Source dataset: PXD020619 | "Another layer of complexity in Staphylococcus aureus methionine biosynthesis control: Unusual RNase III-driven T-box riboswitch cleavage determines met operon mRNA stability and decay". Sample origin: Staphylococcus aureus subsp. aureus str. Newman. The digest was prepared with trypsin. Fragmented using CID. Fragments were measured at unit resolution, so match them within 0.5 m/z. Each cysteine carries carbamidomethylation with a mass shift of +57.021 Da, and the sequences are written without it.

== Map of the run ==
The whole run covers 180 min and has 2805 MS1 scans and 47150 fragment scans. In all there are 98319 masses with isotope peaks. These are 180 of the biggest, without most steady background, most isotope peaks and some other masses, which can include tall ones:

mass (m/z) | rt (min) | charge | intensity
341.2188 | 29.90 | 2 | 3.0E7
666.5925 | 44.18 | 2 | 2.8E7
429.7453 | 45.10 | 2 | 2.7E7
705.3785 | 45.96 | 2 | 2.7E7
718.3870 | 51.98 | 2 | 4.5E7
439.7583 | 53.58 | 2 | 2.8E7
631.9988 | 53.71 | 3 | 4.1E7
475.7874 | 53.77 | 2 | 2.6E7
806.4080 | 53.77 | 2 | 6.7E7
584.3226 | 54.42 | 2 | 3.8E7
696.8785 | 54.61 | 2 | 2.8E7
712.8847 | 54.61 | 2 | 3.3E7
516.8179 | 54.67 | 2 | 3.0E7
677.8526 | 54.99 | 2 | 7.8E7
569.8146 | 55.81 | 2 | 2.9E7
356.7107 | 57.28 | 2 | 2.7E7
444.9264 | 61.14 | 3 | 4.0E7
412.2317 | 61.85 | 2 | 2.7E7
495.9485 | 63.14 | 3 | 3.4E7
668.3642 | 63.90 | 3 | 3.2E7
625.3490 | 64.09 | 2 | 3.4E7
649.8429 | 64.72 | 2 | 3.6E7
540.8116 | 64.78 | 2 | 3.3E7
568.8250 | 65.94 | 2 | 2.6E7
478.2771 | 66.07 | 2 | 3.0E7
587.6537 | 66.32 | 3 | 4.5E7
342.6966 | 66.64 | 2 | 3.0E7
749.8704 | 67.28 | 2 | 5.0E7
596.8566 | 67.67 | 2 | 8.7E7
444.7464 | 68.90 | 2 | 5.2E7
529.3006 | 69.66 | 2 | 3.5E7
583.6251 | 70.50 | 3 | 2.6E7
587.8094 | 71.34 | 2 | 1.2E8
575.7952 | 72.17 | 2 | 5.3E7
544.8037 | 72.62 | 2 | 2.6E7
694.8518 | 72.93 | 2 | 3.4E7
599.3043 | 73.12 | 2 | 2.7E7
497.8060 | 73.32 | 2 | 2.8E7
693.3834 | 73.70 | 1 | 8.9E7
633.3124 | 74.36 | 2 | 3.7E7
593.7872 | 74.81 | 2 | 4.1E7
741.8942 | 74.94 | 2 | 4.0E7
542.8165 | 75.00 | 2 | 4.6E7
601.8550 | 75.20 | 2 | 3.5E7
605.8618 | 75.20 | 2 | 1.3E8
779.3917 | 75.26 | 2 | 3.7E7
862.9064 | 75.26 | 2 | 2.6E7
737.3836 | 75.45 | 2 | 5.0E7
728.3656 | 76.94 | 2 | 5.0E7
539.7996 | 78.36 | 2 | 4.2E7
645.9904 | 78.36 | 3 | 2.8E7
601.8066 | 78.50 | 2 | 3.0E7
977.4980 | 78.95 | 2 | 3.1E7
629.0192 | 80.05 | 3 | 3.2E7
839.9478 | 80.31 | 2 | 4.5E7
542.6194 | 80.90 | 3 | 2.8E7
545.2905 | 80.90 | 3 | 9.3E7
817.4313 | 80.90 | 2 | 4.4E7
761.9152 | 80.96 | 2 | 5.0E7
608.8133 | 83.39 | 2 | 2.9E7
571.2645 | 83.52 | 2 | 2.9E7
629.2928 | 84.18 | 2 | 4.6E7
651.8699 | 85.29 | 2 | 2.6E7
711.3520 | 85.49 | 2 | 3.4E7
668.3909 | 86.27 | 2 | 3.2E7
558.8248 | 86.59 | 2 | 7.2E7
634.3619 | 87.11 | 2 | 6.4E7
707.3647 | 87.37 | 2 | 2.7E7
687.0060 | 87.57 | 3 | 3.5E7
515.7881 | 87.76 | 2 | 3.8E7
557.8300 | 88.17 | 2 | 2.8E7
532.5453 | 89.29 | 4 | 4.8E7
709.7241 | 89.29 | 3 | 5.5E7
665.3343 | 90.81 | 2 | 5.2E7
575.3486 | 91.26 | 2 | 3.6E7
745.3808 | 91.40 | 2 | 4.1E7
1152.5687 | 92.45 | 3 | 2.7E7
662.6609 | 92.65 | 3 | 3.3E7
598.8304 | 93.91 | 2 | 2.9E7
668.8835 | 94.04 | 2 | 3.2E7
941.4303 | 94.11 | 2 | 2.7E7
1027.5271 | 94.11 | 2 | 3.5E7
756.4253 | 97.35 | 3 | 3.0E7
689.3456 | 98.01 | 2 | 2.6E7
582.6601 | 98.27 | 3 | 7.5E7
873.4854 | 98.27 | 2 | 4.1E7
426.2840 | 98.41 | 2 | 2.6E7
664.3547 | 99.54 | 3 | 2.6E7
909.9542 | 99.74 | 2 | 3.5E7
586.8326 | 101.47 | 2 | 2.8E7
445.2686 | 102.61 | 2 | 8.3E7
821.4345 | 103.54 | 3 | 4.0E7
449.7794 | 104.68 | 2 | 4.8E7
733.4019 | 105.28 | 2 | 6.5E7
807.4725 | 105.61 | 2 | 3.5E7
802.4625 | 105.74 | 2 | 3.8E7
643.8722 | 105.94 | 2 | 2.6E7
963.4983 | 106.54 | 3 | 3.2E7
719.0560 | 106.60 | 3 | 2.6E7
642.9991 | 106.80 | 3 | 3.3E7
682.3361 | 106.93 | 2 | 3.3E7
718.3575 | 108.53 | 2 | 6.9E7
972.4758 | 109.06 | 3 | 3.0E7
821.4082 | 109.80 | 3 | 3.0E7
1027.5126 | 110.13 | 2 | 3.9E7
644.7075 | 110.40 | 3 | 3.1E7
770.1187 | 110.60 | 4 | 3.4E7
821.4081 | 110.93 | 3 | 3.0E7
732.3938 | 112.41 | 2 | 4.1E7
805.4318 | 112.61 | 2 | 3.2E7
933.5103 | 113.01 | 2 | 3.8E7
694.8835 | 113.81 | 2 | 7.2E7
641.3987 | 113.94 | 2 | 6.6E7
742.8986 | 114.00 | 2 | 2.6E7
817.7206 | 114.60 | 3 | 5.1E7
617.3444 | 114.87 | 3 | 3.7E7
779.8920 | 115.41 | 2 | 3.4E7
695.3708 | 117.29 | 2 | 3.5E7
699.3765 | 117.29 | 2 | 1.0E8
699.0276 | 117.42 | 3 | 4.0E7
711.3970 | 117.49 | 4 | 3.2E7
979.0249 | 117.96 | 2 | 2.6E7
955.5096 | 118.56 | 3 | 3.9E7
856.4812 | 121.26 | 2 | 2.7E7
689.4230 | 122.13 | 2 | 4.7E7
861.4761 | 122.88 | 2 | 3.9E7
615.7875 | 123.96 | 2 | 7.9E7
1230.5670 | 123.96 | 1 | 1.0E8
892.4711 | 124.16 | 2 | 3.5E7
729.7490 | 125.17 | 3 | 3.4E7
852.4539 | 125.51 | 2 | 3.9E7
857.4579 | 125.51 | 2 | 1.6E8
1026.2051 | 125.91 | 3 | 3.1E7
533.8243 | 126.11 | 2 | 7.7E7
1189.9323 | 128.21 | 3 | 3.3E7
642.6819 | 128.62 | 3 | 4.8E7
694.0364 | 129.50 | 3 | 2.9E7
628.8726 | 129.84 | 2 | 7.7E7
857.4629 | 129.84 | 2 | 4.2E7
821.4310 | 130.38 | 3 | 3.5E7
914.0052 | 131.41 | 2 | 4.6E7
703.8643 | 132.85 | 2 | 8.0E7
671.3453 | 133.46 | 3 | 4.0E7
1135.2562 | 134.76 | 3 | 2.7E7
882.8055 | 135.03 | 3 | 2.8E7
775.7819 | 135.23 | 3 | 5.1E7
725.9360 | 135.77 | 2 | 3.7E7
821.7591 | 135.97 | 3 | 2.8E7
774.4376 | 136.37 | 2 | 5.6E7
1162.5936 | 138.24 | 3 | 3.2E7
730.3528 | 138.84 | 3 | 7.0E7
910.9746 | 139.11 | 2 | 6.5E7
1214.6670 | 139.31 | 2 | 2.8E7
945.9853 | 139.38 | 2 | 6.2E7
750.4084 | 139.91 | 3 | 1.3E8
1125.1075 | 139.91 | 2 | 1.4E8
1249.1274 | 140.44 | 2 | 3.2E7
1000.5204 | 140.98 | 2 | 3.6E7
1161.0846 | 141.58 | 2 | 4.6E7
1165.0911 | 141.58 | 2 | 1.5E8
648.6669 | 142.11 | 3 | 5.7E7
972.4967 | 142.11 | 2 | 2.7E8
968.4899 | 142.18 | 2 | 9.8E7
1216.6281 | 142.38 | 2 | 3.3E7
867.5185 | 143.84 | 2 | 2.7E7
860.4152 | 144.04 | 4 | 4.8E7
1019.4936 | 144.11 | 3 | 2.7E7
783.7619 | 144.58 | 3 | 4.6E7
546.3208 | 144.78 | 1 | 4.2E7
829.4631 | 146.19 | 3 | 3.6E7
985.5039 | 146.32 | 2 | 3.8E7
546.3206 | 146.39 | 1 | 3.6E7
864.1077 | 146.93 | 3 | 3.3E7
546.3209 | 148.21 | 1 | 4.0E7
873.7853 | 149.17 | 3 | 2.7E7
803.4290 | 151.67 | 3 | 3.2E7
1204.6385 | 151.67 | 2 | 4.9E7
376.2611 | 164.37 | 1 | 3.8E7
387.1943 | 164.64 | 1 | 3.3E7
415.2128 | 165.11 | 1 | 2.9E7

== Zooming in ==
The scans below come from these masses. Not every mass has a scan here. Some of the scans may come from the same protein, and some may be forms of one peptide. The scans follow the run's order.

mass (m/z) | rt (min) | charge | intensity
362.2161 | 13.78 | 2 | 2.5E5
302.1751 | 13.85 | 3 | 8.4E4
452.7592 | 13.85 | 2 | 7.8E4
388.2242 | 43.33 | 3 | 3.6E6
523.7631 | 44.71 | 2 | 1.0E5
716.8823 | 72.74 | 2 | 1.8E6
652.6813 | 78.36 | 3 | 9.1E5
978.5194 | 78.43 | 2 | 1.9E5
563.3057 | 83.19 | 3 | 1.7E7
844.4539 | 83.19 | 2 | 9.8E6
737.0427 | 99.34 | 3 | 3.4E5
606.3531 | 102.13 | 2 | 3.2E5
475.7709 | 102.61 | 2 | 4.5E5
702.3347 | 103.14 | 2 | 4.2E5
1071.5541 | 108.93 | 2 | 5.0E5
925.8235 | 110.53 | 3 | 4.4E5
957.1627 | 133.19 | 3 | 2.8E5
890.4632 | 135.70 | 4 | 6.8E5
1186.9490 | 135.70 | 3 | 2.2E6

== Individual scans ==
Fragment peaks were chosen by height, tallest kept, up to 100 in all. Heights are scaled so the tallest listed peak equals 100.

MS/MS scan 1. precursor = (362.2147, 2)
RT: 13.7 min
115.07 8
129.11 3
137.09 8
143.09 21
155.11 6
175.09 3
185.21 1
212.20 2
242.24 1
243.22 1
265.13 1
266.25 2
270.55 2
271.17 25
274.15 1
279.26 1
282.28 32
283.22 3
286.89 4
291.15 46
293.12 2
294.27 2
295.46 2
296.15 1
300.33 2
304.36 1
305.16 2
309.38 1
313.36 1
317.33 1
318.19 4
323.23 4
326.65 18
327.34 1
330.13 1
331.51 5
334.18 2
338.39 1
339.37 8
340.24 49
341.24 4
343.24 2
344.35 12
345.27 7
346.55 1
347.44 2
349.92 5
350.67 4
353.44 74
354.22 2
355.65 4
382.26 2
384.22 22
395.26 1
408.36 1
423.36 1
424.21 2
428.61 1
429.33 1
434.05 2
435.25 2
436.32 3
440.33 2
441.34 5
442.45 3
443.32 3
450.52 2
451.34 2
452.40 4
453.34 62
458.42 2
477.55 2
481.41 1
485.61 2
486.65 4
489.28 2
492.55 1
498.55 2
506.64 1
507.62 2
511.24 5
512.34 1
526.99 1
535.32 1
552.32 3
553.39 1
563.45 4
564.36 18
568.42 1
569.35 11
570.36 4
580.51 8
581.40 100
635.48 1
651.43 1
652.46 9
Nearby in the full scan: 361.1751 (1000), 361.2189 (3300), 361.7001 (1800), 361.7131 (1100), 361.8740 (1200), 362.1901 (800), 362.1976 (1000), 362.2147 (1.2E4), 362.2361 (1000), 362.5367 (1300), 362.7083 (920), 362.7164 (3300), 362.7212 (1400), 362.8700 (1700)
First choice: AAQLGQK[+8.0142]
Chance of being right: 0.99
Source protein: Dihydrolipoyl dehydrogenase (pdhD, P0A0E8)
Annotation:
a2 115.07
b2 143.09
y1 155.11
y2-NH3 266.25
b3 271.17
y2 283.22
y5^2+ 291.15
y3-NH3 323.23
y6^2+ 326.65
y3 340.24
prec-H2O^2+ 353.44
b4 384.22
y4-NH3 436.32
b5 441.34
y4 453.34
b6-NH3 552.32
b6-NH3 iso1 553.39
y5-NH3 564.36
b6 569.35
b6 iso1 570.36
y5 581.40
y6 652.46

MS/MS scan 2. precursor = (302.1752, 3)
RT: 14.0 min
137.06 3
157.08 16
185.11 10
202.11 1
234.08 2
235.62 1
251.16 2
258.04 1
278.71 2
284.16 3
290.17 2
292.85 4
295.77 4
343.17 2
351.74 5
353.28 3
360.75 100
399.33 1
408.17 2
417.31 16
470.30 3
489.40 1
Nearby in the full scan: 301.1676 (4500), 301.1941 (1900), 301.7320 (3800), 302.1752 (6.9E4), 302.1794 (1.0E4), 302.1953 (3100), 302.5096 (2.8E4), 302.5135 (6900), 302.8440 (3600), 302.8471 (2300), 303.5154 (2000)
First choice: ALLHASHR
Chance of being right: 0.99
Source protein: Dihydrolipoyl dehydrogenase (pdhD, P0A0E8)
Annotation:
a2 or y1-H2O 157.08
b2 185.11
y6-H2O^2+ 351.74
y6^2+ 360.75
y7^2+ or b4-H2O 417.31
y4 470.30

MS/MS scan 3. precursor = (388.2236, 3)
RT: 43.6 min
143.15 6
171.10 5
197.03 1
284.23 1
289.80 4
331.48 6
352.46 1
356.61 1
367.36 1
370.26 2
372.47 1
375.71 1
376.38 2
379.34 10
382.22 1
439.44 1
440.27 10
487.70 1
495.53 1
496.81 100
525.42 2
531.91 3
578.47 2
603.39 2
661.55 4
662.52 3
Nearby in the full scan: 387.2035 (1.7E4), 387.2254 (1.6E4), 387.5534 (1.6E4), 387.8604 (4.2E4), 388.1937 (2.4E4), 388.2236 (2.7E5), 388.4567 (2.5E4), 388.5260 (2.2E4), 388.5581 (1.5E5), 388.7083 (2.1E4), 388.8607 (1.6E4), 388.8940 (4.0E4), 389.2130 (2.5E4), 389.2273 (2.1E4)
First choice: GLLEVDK[+8.0142]QSR[+10.0083]
Chance of being right: 0.80
Other possibilities: none of these, 0.20
Source protein: Dihydrolipoyl dehydrogenase (pdhD, P0A0E8), if the peptide is right
Annotation:
a2 143.15
b2 171.10
y7^2+ 440.27
y8^2+ 496.81

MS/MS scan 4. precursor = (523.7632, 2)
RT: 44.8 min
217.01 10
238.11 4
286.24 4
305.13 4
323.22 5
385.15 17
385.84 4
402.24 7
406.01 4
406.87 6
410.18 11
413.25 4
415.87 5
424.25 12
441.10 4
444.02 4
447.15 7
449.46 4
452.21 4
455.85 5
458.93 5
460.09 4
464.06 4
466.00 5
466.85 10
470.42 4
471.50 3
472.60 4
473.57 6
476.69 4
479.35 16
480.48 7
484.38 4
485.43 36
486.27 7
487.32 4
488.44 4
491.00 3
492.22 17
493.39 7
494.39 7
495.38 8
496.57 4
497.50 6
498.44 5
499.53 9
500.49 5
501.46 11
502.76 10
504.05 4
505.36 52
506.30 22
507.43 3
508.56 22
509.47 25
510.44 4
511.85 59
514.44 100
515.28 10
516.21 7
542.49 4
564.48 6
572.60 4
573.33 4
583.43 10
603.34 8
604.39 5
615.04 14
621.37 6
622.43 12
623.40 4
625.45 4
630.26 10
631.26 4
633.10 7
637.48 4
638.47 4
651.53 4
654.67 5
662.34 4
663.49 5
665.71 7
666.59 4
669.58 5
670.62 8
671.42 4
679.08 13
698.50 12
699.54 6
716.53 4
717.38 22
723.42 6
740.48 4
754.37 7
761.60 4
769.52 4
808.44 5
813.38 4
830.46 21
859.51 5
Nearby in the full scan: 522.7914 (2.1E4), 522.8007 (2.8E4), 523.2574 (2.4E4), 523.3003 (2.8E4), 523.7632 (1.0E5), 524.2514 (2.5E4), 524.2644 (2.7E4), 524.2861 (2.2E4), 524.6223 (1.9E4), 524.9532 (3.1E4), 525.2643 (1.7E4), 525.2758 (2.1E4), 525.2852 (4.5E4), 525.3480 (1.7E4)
First choice: SEINSMVTR[+10.0083]
Chance of being right: 0.99
Source protein: Cyclic-di-AMP phosphodiesterase (NWMN_0013, A0A0H3K601)
Annotation:
b2 217.01
y2 286.24
y3 385.15
prec-H2O^2+ 514.44
y5 603.34
b6 662.34
y6 717.38
y7 830.46

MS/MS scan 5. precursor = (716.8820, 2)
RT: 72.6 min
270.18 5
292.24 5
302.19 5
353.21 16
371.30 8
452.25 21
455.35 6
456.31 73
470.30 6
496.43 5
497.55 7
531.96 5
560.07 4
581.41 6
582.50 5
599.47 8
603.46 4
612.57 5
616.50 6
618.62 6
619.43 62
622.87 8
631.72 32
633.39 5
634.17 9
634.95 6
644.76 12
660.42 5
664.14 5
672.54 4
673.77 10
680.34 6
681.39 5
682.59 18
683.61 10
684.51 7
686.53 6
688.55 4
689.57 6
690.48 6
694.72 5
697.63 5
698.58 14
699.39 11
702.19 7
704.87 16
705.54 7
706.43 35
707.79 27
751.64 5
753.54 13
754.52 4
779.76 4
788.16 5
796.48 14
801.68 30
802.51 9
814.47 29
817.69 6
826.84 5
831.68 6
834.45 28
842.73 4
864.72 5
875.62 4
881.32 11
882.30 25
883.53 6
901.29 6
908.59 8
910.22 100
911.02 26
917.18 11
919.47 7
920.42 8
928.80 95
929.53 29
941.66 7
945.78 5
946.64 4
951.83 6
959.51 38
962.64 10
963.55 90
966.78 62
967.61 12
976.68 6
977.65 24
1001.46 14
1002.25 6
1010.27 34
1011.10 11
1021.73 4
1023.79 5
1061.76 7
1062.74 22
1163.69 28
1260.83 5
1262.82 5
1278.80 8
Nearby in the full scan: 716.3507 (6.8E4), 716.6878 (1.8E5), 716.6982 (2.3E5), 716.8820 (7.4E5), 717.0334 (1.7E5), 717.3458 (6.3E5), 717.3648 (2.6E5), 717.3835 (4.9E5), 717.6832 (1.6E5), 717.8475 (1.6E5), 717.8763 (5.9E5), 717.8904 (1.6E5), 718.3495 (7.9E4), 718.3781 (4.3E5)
First choice: AVVTVEQSYPGFK[+8.0142]
Chance of being right: 0.99
Source protein: Peptidase M20/M25/M40 family protein (NWMN_1418, A0A0H3K8A2)
Annotation:
b3 270.18
y2 302.19
b4-H2O 353.21
b4 371.30
b5-H2O 452.25
y4 456.31
b5 470.30
b6-H2O 581.41
b6 599.47
y5 619.43
y11^2+ 631.72
y6 706.43
prec-H2O^2+ 707.79
b8-H2O 796.48
b8 814.47
y7 834.45
b9-H2O 959.51
y8 963.55
b9 977.65
y9 1062.74
y10 1163.69
y11 1262.82
b12 1278.80

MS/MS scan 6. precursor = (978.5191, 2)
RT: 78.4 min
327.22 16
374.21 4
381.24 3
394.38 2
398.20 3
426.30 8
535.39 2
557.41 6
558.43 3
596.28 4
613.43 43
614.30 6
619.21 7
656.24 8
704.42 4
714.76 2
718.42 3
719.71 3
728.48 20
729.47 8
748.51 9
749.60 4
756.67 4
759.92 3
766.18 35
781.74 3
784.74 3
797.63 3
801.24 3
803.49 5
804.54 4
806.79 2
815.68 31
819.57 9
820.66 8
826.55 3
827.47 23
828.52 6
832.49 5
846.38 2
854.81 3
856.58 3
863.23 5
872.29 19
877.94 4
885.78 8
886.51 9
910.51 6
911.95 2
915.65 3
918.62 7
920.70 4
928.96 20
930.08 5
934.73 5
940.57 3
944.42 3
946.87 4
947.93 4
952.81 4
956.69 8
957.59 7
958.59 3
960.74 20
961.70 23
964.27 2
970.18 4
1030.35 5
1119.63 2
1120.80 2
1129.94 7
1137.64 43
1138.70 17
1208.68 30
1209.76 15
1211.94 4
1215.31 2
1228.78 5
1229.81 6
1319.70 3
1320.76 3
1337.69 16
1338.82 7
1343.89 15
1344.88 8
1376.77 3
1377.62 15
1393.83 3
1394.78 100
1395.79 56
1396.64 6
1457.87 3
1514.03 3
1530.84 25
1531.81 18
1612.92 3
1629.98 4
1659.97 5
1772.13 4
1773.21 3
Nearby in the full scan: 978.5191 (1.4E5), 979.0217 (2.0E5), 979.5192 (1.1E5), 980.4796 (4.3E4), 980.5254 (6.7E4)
First choice: VNIVK[+8.0142]GEAYFVDNNSLR[+10.0083]
Chance of being right: 0.99
Source protein: Dihydrolipoyl dehydrogenase (pdhD, P0A0E8)
Annotation:
b3 327.22
b4 426.30
y5 613.43
y5 iso1 614.30
y6 728.48
y6 iso1 729.47
b7 748.51
b7 iso1 749.60
y13^2+ 766.18
y14^2+ 815.68
b8 819.57
y7 827.47
y7 iso1 828.52
y15^2+ 872.29
b16^2+ 886.51
y16^2+ 928.96
y9-H2O 1119.63
y9 1137.64
y9 iso1 1138.70
y10 1208.68
y10 iso1 1209.76
b11 1228.78
y11-H2O 1319.70
y11-NH3 1320.76
y11 1337.69
y11 iso1 1338.82
b12 1343.89
b12 iso1 1344.88
y12-H2O 1376.77
y12-NH3 1377.62
y12 1394.78
y12 iso1 1395.79
b13 1457.87
y13 1530.84
y13 iso1 1531.81
y14-NH3 1612.92
y14 1629.98
b16 1772.13
b16 iso1 1773.21

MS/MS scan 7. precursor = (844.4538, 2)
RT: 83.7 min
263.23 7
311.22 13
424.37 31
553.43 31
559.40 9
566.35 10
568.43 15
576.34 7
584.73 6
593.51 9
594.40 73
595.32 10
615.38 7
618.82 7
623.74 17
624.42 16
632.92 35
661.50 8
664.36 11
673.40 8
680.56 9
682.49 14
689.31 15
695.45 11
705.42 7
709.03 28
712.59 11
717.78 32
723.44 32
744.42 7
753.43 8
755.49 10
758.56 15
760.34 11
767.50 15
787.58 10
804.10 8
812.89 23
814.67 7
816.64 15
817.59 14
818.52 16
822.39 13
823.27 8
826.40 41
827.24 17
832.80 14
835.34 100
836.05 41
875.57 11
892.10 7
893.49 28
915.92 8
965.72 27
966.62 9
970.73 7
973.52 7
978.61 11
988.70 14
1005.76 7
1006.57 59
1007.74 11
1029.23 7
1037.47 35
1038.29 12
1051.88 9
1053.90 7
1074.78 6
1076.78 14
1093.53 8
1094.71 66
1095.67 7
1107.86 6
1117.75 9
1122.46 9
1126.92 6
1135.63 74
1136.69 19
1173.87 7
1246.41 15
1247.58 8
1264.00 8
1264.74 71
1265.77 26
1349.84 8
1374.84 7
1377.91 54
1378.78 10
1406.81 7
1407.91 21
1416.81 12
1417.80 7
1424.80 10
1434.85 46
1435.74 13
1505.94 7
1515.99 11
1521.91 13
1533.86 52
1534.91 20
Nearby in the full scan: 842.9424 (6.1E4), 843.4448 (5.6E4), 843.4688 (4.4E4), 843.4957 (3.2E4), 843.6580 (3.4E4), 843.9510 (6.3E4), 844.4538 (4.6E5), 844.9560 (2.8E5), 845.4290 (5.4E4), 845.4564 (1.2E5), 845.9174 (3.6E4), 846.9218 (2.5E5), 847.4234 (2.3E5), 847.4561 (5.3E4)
First choice: R[+10.0083]PNTDELGLEELGVK[+8.0142]
Chance of being right: 0.99
Source protein: Dihydrolipoyl dehydrogenase (pdhD, P0A0E8)
Annotation:
y3 311.22
y4 424.37
y5 553.43
a5 566.35
b5-H2O 576.34
b5 594.40
b5 iso1 595.32
b11^2+ 632.92
y6 682.49
a6 695.45
b6-H2O 705.42
b6 723.44
b14^2+ 767.50
b7-H2O 818.52
prec-H2O^2+ 835.34
b8-H2O 875.57
b8 893.49
y9 965.72
y9 iso1 966.62
a9 978.61
b9 1006.57
b9 iso1 1007.74
y10 1094.71
y10 iso1 1095.67
b10 1135.63
b10 iso1 1136.69
b11 1264.74
b11 iso1 1265.77
b12 1377.91
b12 iso1 1378.78
b13-H2O 1416.81
y13 1424.80
b13 1434.85
b13 iso1 1435.74
a14 1505.94
y14 1521.91
b14 1533.86
b14 iso1 1534.91

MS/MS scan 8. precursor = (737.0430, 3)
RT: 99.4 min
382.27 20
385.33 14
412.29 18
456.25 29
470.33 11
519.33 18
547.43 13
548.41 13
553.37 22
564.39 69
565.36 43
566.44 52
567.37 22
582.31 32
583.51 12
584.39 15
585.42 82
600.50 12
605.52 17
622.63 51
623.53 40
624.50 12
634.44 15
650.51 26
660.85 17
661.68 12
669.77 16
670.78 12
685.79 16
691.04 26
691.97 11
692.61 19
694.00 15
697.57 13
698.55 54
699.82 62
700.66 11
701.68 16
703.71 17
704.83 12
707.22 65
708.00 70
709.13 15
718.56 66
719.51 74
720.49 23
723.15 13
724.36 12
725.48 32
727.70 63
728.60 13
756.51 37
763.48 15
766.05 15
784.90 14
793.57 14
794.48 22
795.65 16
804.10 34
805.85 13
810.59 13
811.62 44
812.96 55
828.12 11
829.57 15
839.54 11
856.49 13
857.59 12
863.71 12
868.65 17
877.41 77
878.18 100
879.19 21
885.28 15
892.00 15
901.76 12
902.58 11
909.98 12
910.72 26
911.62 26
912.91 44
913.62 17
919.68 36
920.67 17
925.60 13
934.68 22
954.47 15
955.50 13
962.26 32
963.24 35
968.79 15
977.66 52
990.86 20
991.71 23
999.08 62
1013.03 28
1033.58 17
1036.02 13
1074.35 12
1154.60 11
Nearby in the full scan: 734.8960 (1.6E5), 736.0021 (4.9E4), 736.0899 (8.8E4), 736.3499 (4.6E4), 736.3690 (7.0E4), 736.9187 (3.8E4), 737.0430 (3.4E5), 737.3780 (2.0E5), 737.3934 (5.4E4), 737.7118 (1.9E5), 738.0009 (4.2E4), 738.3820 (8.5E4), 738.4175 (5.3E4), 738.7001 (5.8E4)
First choice: FHGGSATNIVADEVILEAEAR[+10.0083]
Chance of being right: 0.99
Source protein: Peptidase M20/M25/M40 family protein (NWMN_1418, A0A0H3K8A2)
Annotation:
y3 385.33
y4 456.25
y5 585.42
b13^2+ 650.51
y6 698.55
b14^2+ 699.82
y13^2+ 719.51
b15^2+ 756.51
y7 811.62
b16^2+ 812.96
b17^2+ 877.41
y8 910.72
b18^2+ 912.91
y18^2+ 934.68
y19^2+ 963.24
b19^2+ 977.66
y10 1154.60

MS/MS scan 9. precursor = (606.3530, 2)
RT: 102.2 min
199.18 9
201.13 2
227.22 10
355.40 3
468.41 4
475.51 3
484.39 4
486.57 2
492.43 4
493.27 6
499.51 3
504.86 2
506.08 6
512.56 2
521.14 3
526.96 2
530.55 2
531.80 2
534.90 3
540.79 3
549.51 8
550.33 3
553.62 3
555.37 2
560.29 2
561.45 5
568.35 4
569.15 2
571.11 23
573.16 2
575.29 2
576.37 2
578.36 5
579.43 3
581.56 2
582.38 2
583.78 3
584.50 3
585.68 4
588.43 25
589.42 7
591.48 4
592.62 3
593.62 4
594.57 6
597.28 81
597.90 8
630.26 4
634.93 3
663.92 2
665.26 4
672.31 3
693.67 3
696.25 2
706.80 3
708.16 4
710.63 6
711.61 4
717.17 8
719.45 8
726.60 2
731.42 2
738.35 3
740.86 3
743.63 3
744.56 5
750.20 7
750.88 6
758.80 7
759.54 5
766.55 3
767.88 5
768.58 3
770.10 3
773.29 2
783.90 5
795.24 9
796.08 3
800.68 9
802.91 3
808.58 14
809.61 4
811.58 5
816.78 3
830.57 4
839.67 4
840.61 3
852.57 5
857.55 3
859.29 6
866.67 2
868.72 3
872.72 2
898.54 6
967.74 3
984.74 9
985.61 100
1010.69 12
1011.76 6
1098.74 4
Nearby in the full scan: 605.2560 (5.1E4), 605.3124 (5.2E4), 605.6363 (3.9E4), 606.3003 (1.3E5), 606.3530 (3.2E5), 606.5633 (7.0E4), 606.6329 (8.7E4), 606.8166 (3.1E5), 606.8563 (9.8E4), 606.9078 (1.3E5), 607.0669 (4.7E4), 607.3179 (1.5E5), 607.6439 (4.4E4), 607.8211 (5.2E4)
First choice: ILSSDDILSLK[+8.0142]
Chance of being right: 0.99
Source protein: Dihydrolipoyl dehydrogenase (lpdA, A0A0H3K8R2)
Annotation:
a2 199.18
b2 227.22
y3 355.40
y4 468.41
prec-H2O^2+ 597.28
b7 744.56
y7 811.58
b8 857.55
y8 898.54
y9 985.61
y10 1098.74

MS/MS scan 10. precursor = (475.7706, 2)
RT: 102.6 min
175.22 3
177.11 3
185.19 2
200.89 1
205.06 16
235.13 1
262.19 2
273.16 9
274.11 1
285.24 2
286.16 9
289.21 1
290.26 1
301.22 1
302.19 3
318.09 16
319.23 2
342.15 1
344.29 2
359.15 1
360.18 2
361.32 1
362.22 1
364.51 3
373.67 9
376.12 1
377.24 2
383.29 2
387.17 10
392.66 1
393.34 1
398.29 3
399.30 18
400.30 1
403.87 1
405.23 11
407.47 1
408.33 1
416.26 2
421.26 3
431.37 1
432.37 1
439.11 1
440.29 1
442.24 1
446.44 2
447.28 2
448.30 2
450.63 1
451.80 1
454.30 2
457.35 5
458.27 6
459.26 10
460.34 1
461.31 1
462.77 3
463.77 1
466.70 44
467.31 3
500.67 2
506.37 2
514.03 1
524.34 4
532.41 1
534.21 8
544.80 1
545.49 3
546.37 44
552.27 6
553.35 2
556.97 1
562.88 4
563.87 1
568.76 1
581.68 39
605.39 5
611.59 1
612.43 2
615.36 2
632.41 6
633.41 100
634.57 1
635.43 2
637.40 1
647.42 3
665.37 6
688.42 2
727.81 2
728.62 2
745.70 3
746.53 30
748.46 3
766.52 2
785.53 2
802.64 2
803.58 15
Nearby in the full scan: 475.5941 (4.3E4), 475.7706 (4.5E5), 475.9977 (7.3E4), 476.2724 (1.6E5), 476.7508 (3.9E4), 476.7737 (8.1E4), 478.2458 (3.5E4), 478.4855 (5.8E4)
First choice: FGLSFLTR[+10.0083]
Chance of being right: 0.99
Source protein: 5' nucleotidase family protein (NWMN_0894, A0A0H3K7Y8)
Annotation:
a2 177.11
b2 205.06
y2 286.16
b3 318.09
y6^2+ 373.67
a4 377.24
b4-H2O 387.17
y3 399.30
y3 iso1 400.30
b4 405.23
prec-H2O^2+ 466.70
a5 524.34
b5-H2O 534.21
y4 546.37
b5 552.27
b5 iso1 553.35
y5-H2O 615.36
y5 633.41
y5 iso1 634.57
b6-H2O 647.42
b6 665.37
y6 746.53
b7-H2O 748.46
y7-H2O 785.53
y7 803.58

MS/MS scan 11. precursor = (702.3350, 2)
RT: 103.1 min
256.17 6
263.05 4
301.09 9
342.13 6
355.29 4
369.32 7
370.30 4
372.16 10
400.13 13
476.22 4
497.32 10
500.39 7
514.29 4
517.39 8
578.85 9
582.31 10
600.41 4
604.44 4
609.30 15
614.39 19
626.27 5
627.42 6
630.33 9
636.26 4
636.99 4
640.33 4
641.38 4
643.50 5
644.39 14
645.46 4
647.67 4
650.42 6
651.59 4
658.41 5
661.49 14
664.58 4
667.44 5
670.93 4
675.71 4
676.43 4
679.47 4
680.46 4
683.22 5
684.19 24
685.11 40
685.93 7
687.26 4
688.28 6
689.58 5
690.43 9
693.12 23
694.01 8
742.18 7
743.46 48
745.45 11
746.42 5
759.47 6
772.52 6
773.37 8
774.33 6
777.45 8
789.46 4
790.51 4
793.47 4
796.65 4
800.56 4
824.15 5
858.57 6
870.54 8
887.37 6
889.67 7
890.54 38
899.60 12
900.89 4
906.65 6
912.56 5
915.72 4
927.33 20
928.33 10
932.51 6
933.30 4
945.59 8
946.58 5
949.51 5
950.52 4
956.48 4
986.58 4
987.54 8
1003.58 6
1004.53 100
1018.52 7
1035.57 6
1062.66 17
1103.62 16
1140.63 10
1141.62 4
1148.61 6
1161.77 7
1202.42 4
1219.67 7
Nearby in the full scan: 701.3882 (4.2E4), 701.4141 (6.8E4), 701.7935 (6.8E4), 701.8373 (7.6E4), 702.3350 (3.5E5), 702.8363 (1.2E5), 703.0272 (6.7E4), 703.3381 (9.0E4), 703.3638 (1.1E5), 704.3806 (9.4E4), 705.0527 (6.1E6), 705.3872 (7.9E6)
First choice: DANVNFENMLAR[+10.0083]
Chance of being right: 0.99
Source protein: Dihydrolipoyl dehydrogenase (lpdA, A0A0H3K8R2)
Annotation:
y2 256.17
b3 301.09
y3 369.32
a4 or y6^2+ 372.16
b4 400.13
b5-NH3 497.32
y4 500.39
b5 514.29
y10^2+ 609.30
y5 614.39
b6-NH3 644.39
b6-NH3 iso1 645.46
b6 661.49
y6 743.46
b7-NH3 773.37
b8-NH3 887.37
y7 890.54
y8-H2O 986.58
y8-NH3 987.54
y8 1004.53
b9-NH3 1018.52
b9 1035.57
y9 1103.62
b10 1148.61
b11 1219.67

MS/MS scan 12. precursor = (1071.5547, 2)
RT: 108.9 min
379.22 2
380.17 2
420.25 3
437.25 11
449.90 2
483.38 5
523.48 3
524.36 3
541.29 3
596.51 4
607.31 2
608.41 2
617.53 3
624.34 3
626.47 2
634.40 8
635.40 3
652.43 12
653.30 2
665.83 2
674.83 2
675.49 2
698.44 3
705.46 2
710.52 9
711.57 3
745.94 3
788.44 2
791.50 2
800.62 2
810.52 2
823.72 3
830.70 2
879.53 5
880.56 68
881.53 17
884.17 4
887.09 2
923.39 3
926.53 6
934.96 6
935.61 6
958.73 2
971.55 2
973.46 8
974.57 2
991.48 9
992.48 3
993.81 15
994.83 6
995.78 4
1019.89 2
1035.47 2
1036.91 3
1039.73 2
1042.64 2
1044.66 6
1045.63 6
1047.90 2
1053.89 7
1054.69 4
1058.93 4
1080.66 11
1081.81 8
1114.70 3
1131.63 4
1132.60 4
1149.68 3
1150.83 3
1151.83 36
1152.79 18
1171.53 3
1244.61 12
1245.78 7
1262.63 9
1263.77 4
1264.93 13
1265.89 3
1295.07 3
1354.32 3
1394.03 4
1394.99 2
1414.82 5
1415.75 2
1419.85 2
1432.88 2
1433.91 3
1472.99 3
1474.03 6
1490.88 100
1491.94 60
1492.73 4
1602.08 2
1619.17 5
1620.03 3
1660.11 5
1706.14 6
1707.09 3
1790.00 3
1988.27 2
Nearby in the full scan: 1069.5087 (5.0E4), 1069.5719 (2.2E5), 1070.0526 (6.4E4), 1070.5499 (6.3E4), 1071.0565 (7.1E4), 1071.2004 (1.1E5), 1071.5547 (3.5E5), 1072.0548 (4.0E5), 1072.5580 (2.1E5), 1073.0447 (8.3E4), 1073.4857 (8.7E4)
First choice: CIYSQPEIASIGLNIEQAK[+8.0142]
Chance of being right: 0.99
Source protein: Dihydrolipoyl dehydrogenase (lpdA, A0A0H3K8R2)
Annotation:
b3 437.25
y4 483.38
y5 596.51
a5 624.34
b5-H2O 634.40
b5 652.43
b5 iso1 653.30
y6 710.52
y6 iso1 711.57
y7 823.72
y8 880.56
y8 iso1 881.53
b8-H2O 973.46
b8 991.48
b8 iso1 992.48
y9 993.81
y9 iso1 994.83
b9-H2O 1044.66
y10 1080.66
y10 iso1 1081.81
b10-H2O 1131.63
b10 1149.68
y11 1151.83
y11 iso1 1152.79
b11-H2O 1244.61
b11 1262.63
b11 iso1 1263.77
y12 1264.93
y12 iso1 1265.89
b13-H2O 1414.82
b13 1432.88
y14-H2O 1472.99
y14 1490.88
y14 iso1 1491.94
b15 1660.11
y16 1706.14
y16 iso1 1707.09

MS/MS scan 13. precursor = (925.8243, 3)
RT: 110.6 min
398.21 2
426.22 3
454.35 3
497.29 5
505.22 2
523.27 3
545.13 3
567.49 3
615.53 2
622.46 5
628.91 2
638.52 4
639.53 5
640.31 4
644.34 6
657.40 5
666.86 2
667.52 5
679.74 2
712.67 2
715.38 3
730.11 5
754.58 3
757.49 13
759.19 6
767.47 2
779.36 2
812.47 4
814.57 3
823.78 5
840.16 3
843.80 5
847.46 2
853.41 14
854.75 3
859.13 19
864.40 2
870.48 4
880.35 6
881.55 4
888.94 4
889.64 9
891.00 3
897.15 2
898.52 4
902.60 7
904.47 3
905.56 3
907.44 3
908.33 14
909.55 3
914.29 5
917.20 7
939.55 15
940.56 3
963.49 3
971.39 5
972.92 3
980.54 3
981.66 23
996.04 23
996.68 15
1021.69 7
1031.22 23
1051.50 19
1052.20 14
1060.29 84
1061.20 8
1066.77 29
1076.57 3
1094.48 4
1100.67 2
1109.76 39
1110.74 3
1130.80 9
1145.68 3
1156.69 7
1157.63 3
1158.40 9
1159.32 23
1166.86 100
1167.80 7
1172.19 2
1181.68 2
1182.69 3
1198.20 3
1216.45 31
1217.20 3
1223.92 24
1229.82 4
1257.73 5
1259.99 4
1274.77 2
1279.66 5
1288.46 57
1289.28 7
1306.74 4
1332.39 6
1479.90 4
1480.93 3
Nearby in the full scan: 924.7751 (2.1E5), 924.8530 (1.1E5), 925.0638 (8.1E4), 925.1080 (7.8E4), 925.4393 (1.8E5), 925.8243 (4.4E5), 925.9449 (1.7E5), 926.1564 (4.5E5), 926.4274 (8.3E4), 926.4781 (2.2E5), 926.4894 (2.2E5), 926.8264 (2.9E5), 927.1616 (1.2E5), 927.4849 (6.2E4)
First choice: SLGSVNVQLTMEALGGGGHLTNAATQLK[+8.0142]
Chance of being right: 0.99
Source protein: Cyclic-di-AMP phosphodiesterase (NWMN_0013, A0A0H3K601)
Annotation:
y4 497.29
b7 657.40
y14^2+ 666.86
a8 757.49
y26^3+ 859.13
b9 898.52
y19^2+ 939.55
b10-H2O 981.66
y20^2+ 996.04
y21-NH3^2+ or y21-H2O^2+ 1051.50
y21^2+ 1060.29
y22^2+ 1109.76
y23^2+ 1166.86
y24^2+ 1216.45
y26^2+ 1288.46

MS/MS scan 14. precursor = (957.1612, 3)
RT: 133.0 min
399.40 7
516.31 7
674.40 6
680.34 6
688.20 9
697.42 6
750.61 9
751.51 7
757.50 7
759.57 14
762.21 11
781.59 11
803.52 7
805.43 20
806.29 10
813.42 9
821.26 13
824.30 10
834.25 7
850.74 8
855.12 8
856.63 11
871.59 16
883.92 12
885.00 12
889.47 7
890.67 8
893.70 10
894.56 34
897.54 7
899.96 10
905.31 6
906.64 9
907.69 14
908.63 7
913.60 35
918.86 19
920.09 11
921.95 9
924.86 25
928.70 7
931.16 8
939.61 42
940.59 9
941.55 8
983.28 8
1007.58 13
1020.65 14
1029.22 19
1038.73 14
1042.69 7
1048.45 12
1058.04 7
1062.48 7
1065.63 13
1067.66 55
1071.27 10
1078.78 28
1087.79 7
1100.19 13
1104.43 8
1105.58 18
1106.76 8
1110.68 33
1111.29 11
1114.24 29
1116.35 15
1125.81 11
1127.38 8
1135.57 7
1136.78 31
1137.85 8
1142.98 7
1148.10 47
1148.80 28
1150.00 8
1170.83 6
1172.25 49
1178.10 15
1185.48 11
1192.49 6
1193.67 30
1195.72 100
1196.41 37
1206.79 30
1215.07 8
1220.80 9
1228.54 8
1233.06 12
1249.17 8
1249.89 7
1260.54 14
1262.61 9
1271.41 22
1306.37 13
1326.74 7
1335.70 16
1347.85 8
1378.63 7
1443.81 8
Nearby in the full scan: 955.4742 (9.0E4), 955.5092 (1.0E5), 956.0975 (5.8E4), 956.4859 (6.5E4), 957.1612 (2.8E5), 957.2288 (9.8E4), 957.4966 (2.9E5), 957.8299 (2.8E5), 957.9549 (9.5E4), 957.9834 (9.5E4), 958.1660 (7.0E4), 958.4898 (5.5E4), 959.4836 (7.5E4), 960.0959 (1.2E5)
First choice: FLIGIGQTEMAVSPVNQDIVSMGANAAK[+8.0142]
Chance of being right: 0.80
Other possibilities: none of these, 0.20
Source protein: 3-hydroxy-3-methylglutaryl coenzyme A synthase (mvaS, A0A0H3KAI2), if the peptide is right
Annotation:
y8 757.50
y15^2+ 762.21
y16^2+ 805.43
b8-NH3 813.42
y17^2+ 855.12
y9 856.63
y18^2+ 890.67
b17^2+ 893.70
b19^2+ 1007.58
y20^2+ 1020.65
y21^2+ 1071.27
b12 1260.54
y13 1326.74
b13 1347.85

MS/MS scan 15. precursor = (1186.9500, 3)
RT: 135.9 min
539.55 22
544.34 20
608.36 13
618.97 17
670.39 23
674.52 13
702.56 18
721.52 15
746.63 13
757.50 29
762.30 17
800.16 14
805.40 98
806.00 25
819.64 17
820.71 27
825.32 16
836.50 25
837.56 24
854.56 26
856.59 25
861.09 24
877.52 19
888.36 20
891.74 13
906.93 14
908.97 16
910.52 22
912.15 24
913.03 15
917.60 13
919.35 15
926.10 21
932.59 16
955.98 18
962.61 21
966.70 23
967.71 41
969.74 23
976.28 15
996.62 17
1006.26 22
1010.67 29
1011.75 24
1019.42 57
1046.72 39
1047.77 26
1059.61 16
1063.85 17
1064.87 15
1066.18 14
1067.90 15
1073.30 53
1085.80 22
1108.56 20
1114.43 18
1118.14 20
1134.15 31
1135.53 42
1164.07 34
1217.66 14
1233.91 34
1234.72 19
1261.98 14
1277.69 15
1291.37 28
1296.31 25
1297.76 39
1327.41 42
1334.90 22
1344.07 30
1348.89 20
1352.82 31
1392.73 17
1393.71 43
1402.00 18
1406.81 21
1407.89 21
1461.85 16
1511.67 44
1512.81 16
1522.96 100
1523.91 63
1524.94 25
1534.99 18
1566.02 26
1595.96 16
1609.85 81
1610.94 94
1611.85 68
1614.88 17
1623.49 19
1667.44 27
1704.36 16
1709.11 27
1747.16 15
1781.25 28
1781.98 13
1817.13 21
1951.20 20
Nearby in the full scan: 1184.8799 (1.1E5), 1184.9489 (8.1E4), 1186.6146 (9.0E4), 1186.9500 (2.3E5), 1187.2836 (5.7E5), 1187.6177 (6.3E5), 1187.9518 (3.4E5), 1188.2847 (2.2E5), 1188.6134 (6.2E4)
First choice: QVDPNK[+8.0142]FLIGIGQTEMAVSPVNQDIVSMGANAAK[+8.0142]
Chance of being right: 0.90
Source protein: 3-hydroxy-3-methylglutaryl coenzyme A synthase (mvaS, A0A0H3KAI2)
Annotation:
y6 539.55
y7 670.39
y8 757.50
b7-H2O 819.64
b15^2+ 825.32
y9 856.59
b17^2+ 926.10
b8-H2O 932.59
y19^2+ 955.98
y10 969.74
b19^2+ 1019.42
b9-NH3 1046.72
b9-NH3 iso1 1047.77
b9 1063.85
b9 iso1 1064.87
b20^2+ 1067.90
y31^3+ 1073.30
y22^2+ 1135.53
b11 1233.91
b11 iso1 1234.72
y15 1522.96
y15 iso1 1523.91
b30-H2O^2+ 1566.02
y16 1609.85
y16 iso1 1610.94
b32^2+ 1667.44
y17 1709.11

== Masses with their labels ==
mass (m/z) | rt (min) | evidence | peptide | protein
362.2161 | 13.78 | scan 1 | AAQLGQK[+8.0142] | pdhD
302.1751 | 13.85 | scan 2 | ALLHASHR | pdhD
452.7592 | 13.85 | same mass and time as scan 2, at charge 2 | ALLHASHR | pdhD
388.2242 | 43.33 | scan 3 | GLLEVDK[+8.0142]QSR[+10.0083] (uncertain) | pdhD, if the peptide is right
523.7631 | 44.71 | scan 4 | SEINSMVTR[+10.0083] | Cyclic-di-AMP phosphodiesterase (A0A0H3K601)
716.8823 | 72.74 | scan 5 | AVVTVEQSYPGFK[+8.0142] | Peptidase M20/M25/M40 family protein (A0A0H3K8A2)
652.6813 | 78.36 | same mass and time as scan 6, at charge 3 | VNIVK[+8.0142]GEAYFVDNNSLR[+10.0083] | pdhD
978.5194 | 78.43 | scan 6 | VNIVK[+8.0142]GEAYFVDNNSLR[+10.0083] | pdhD
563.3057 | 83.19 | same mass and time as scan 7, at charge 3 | R[+10.0083]PNTDELGLEELGVK[+8.0142] | pdhD
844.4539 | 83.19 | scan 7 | R[+10.0083]PNTDELGLEELGVK[+8.0142] | pdhD
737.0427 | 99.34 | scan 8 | FHGGSATNIVADEVILEAEAR[+10.0083] | Peptidase M20/M25/M40 family protein (A0A0H3K8A2)
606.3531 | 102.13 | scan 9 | ILSSDDILSLK[+8.0142] | lpdA
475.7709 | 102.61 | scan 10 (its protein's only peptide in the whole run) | FGLSFLTR[+10.0083] | 5' nucleotidase family protein (A0A0H3K7Y8) (rests on one peptide)
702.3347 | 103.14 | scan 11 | DANVNFENMLAR[+10.0083] | lpdA
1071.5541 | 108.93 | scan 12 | CIYSQPEIASIGLNIEQAK[+8.0142] | lpdA
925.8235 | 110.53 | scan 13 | SLGSVNVQLTMEALGGGGHLTNAATQLK[+8.0142] | Cyclic-di-AMP phosphodiesterase (A0A0H3K601)
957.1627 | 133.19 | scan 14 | FLIGIGQTEMAVSPVNQDIVSMGANAAK[+8.0142] (uncertain) | mvaS, if the peptide is right
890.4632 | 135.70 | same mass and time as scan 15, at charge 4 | QVDPNK[+8.0142]FLIGIGQTEMAVSPVNQDIVSMGANAAK[+8.0142] | mvaS
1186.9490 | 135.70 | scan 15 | QVDPNK[+8.0142]FLIGIGQTEMAVSPVNQDIVSMGANAAK[+8.0142] | mvaS

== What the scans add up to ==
- Scans 1, 2, 6 and 7: 4 peptides of Dihydrolipoyl dehydrogenase (pdhD, P0A0E8). These scans cover residues 28-34, 57-64, 112-128 and 275-289 of its 468 residues. Scan 3 may belong here too.
- Scans 4 and 13: 2 peptides of Cyclic-di-AMP phosphodiesterase (NWMN_0013, A0A0H3K601). These scans cover residues 196-204 and 603-630 of its 655 residues.
- Scans 5 and 8: 2 peptides of Peptidase M20/M25/M40 family protein (NWMN_1418, A0A0H3K8A2). These scans cover residues 232-252 and 281-293 of its 377 residues.
- Scans 9, 11 and 12: 3 peptides of Dihydrolipoyl dehydrogenase (lpdA, A0A0H3K8R2). These scans cover residues 76-87, 168-178 and 355-373 of its 473 residues.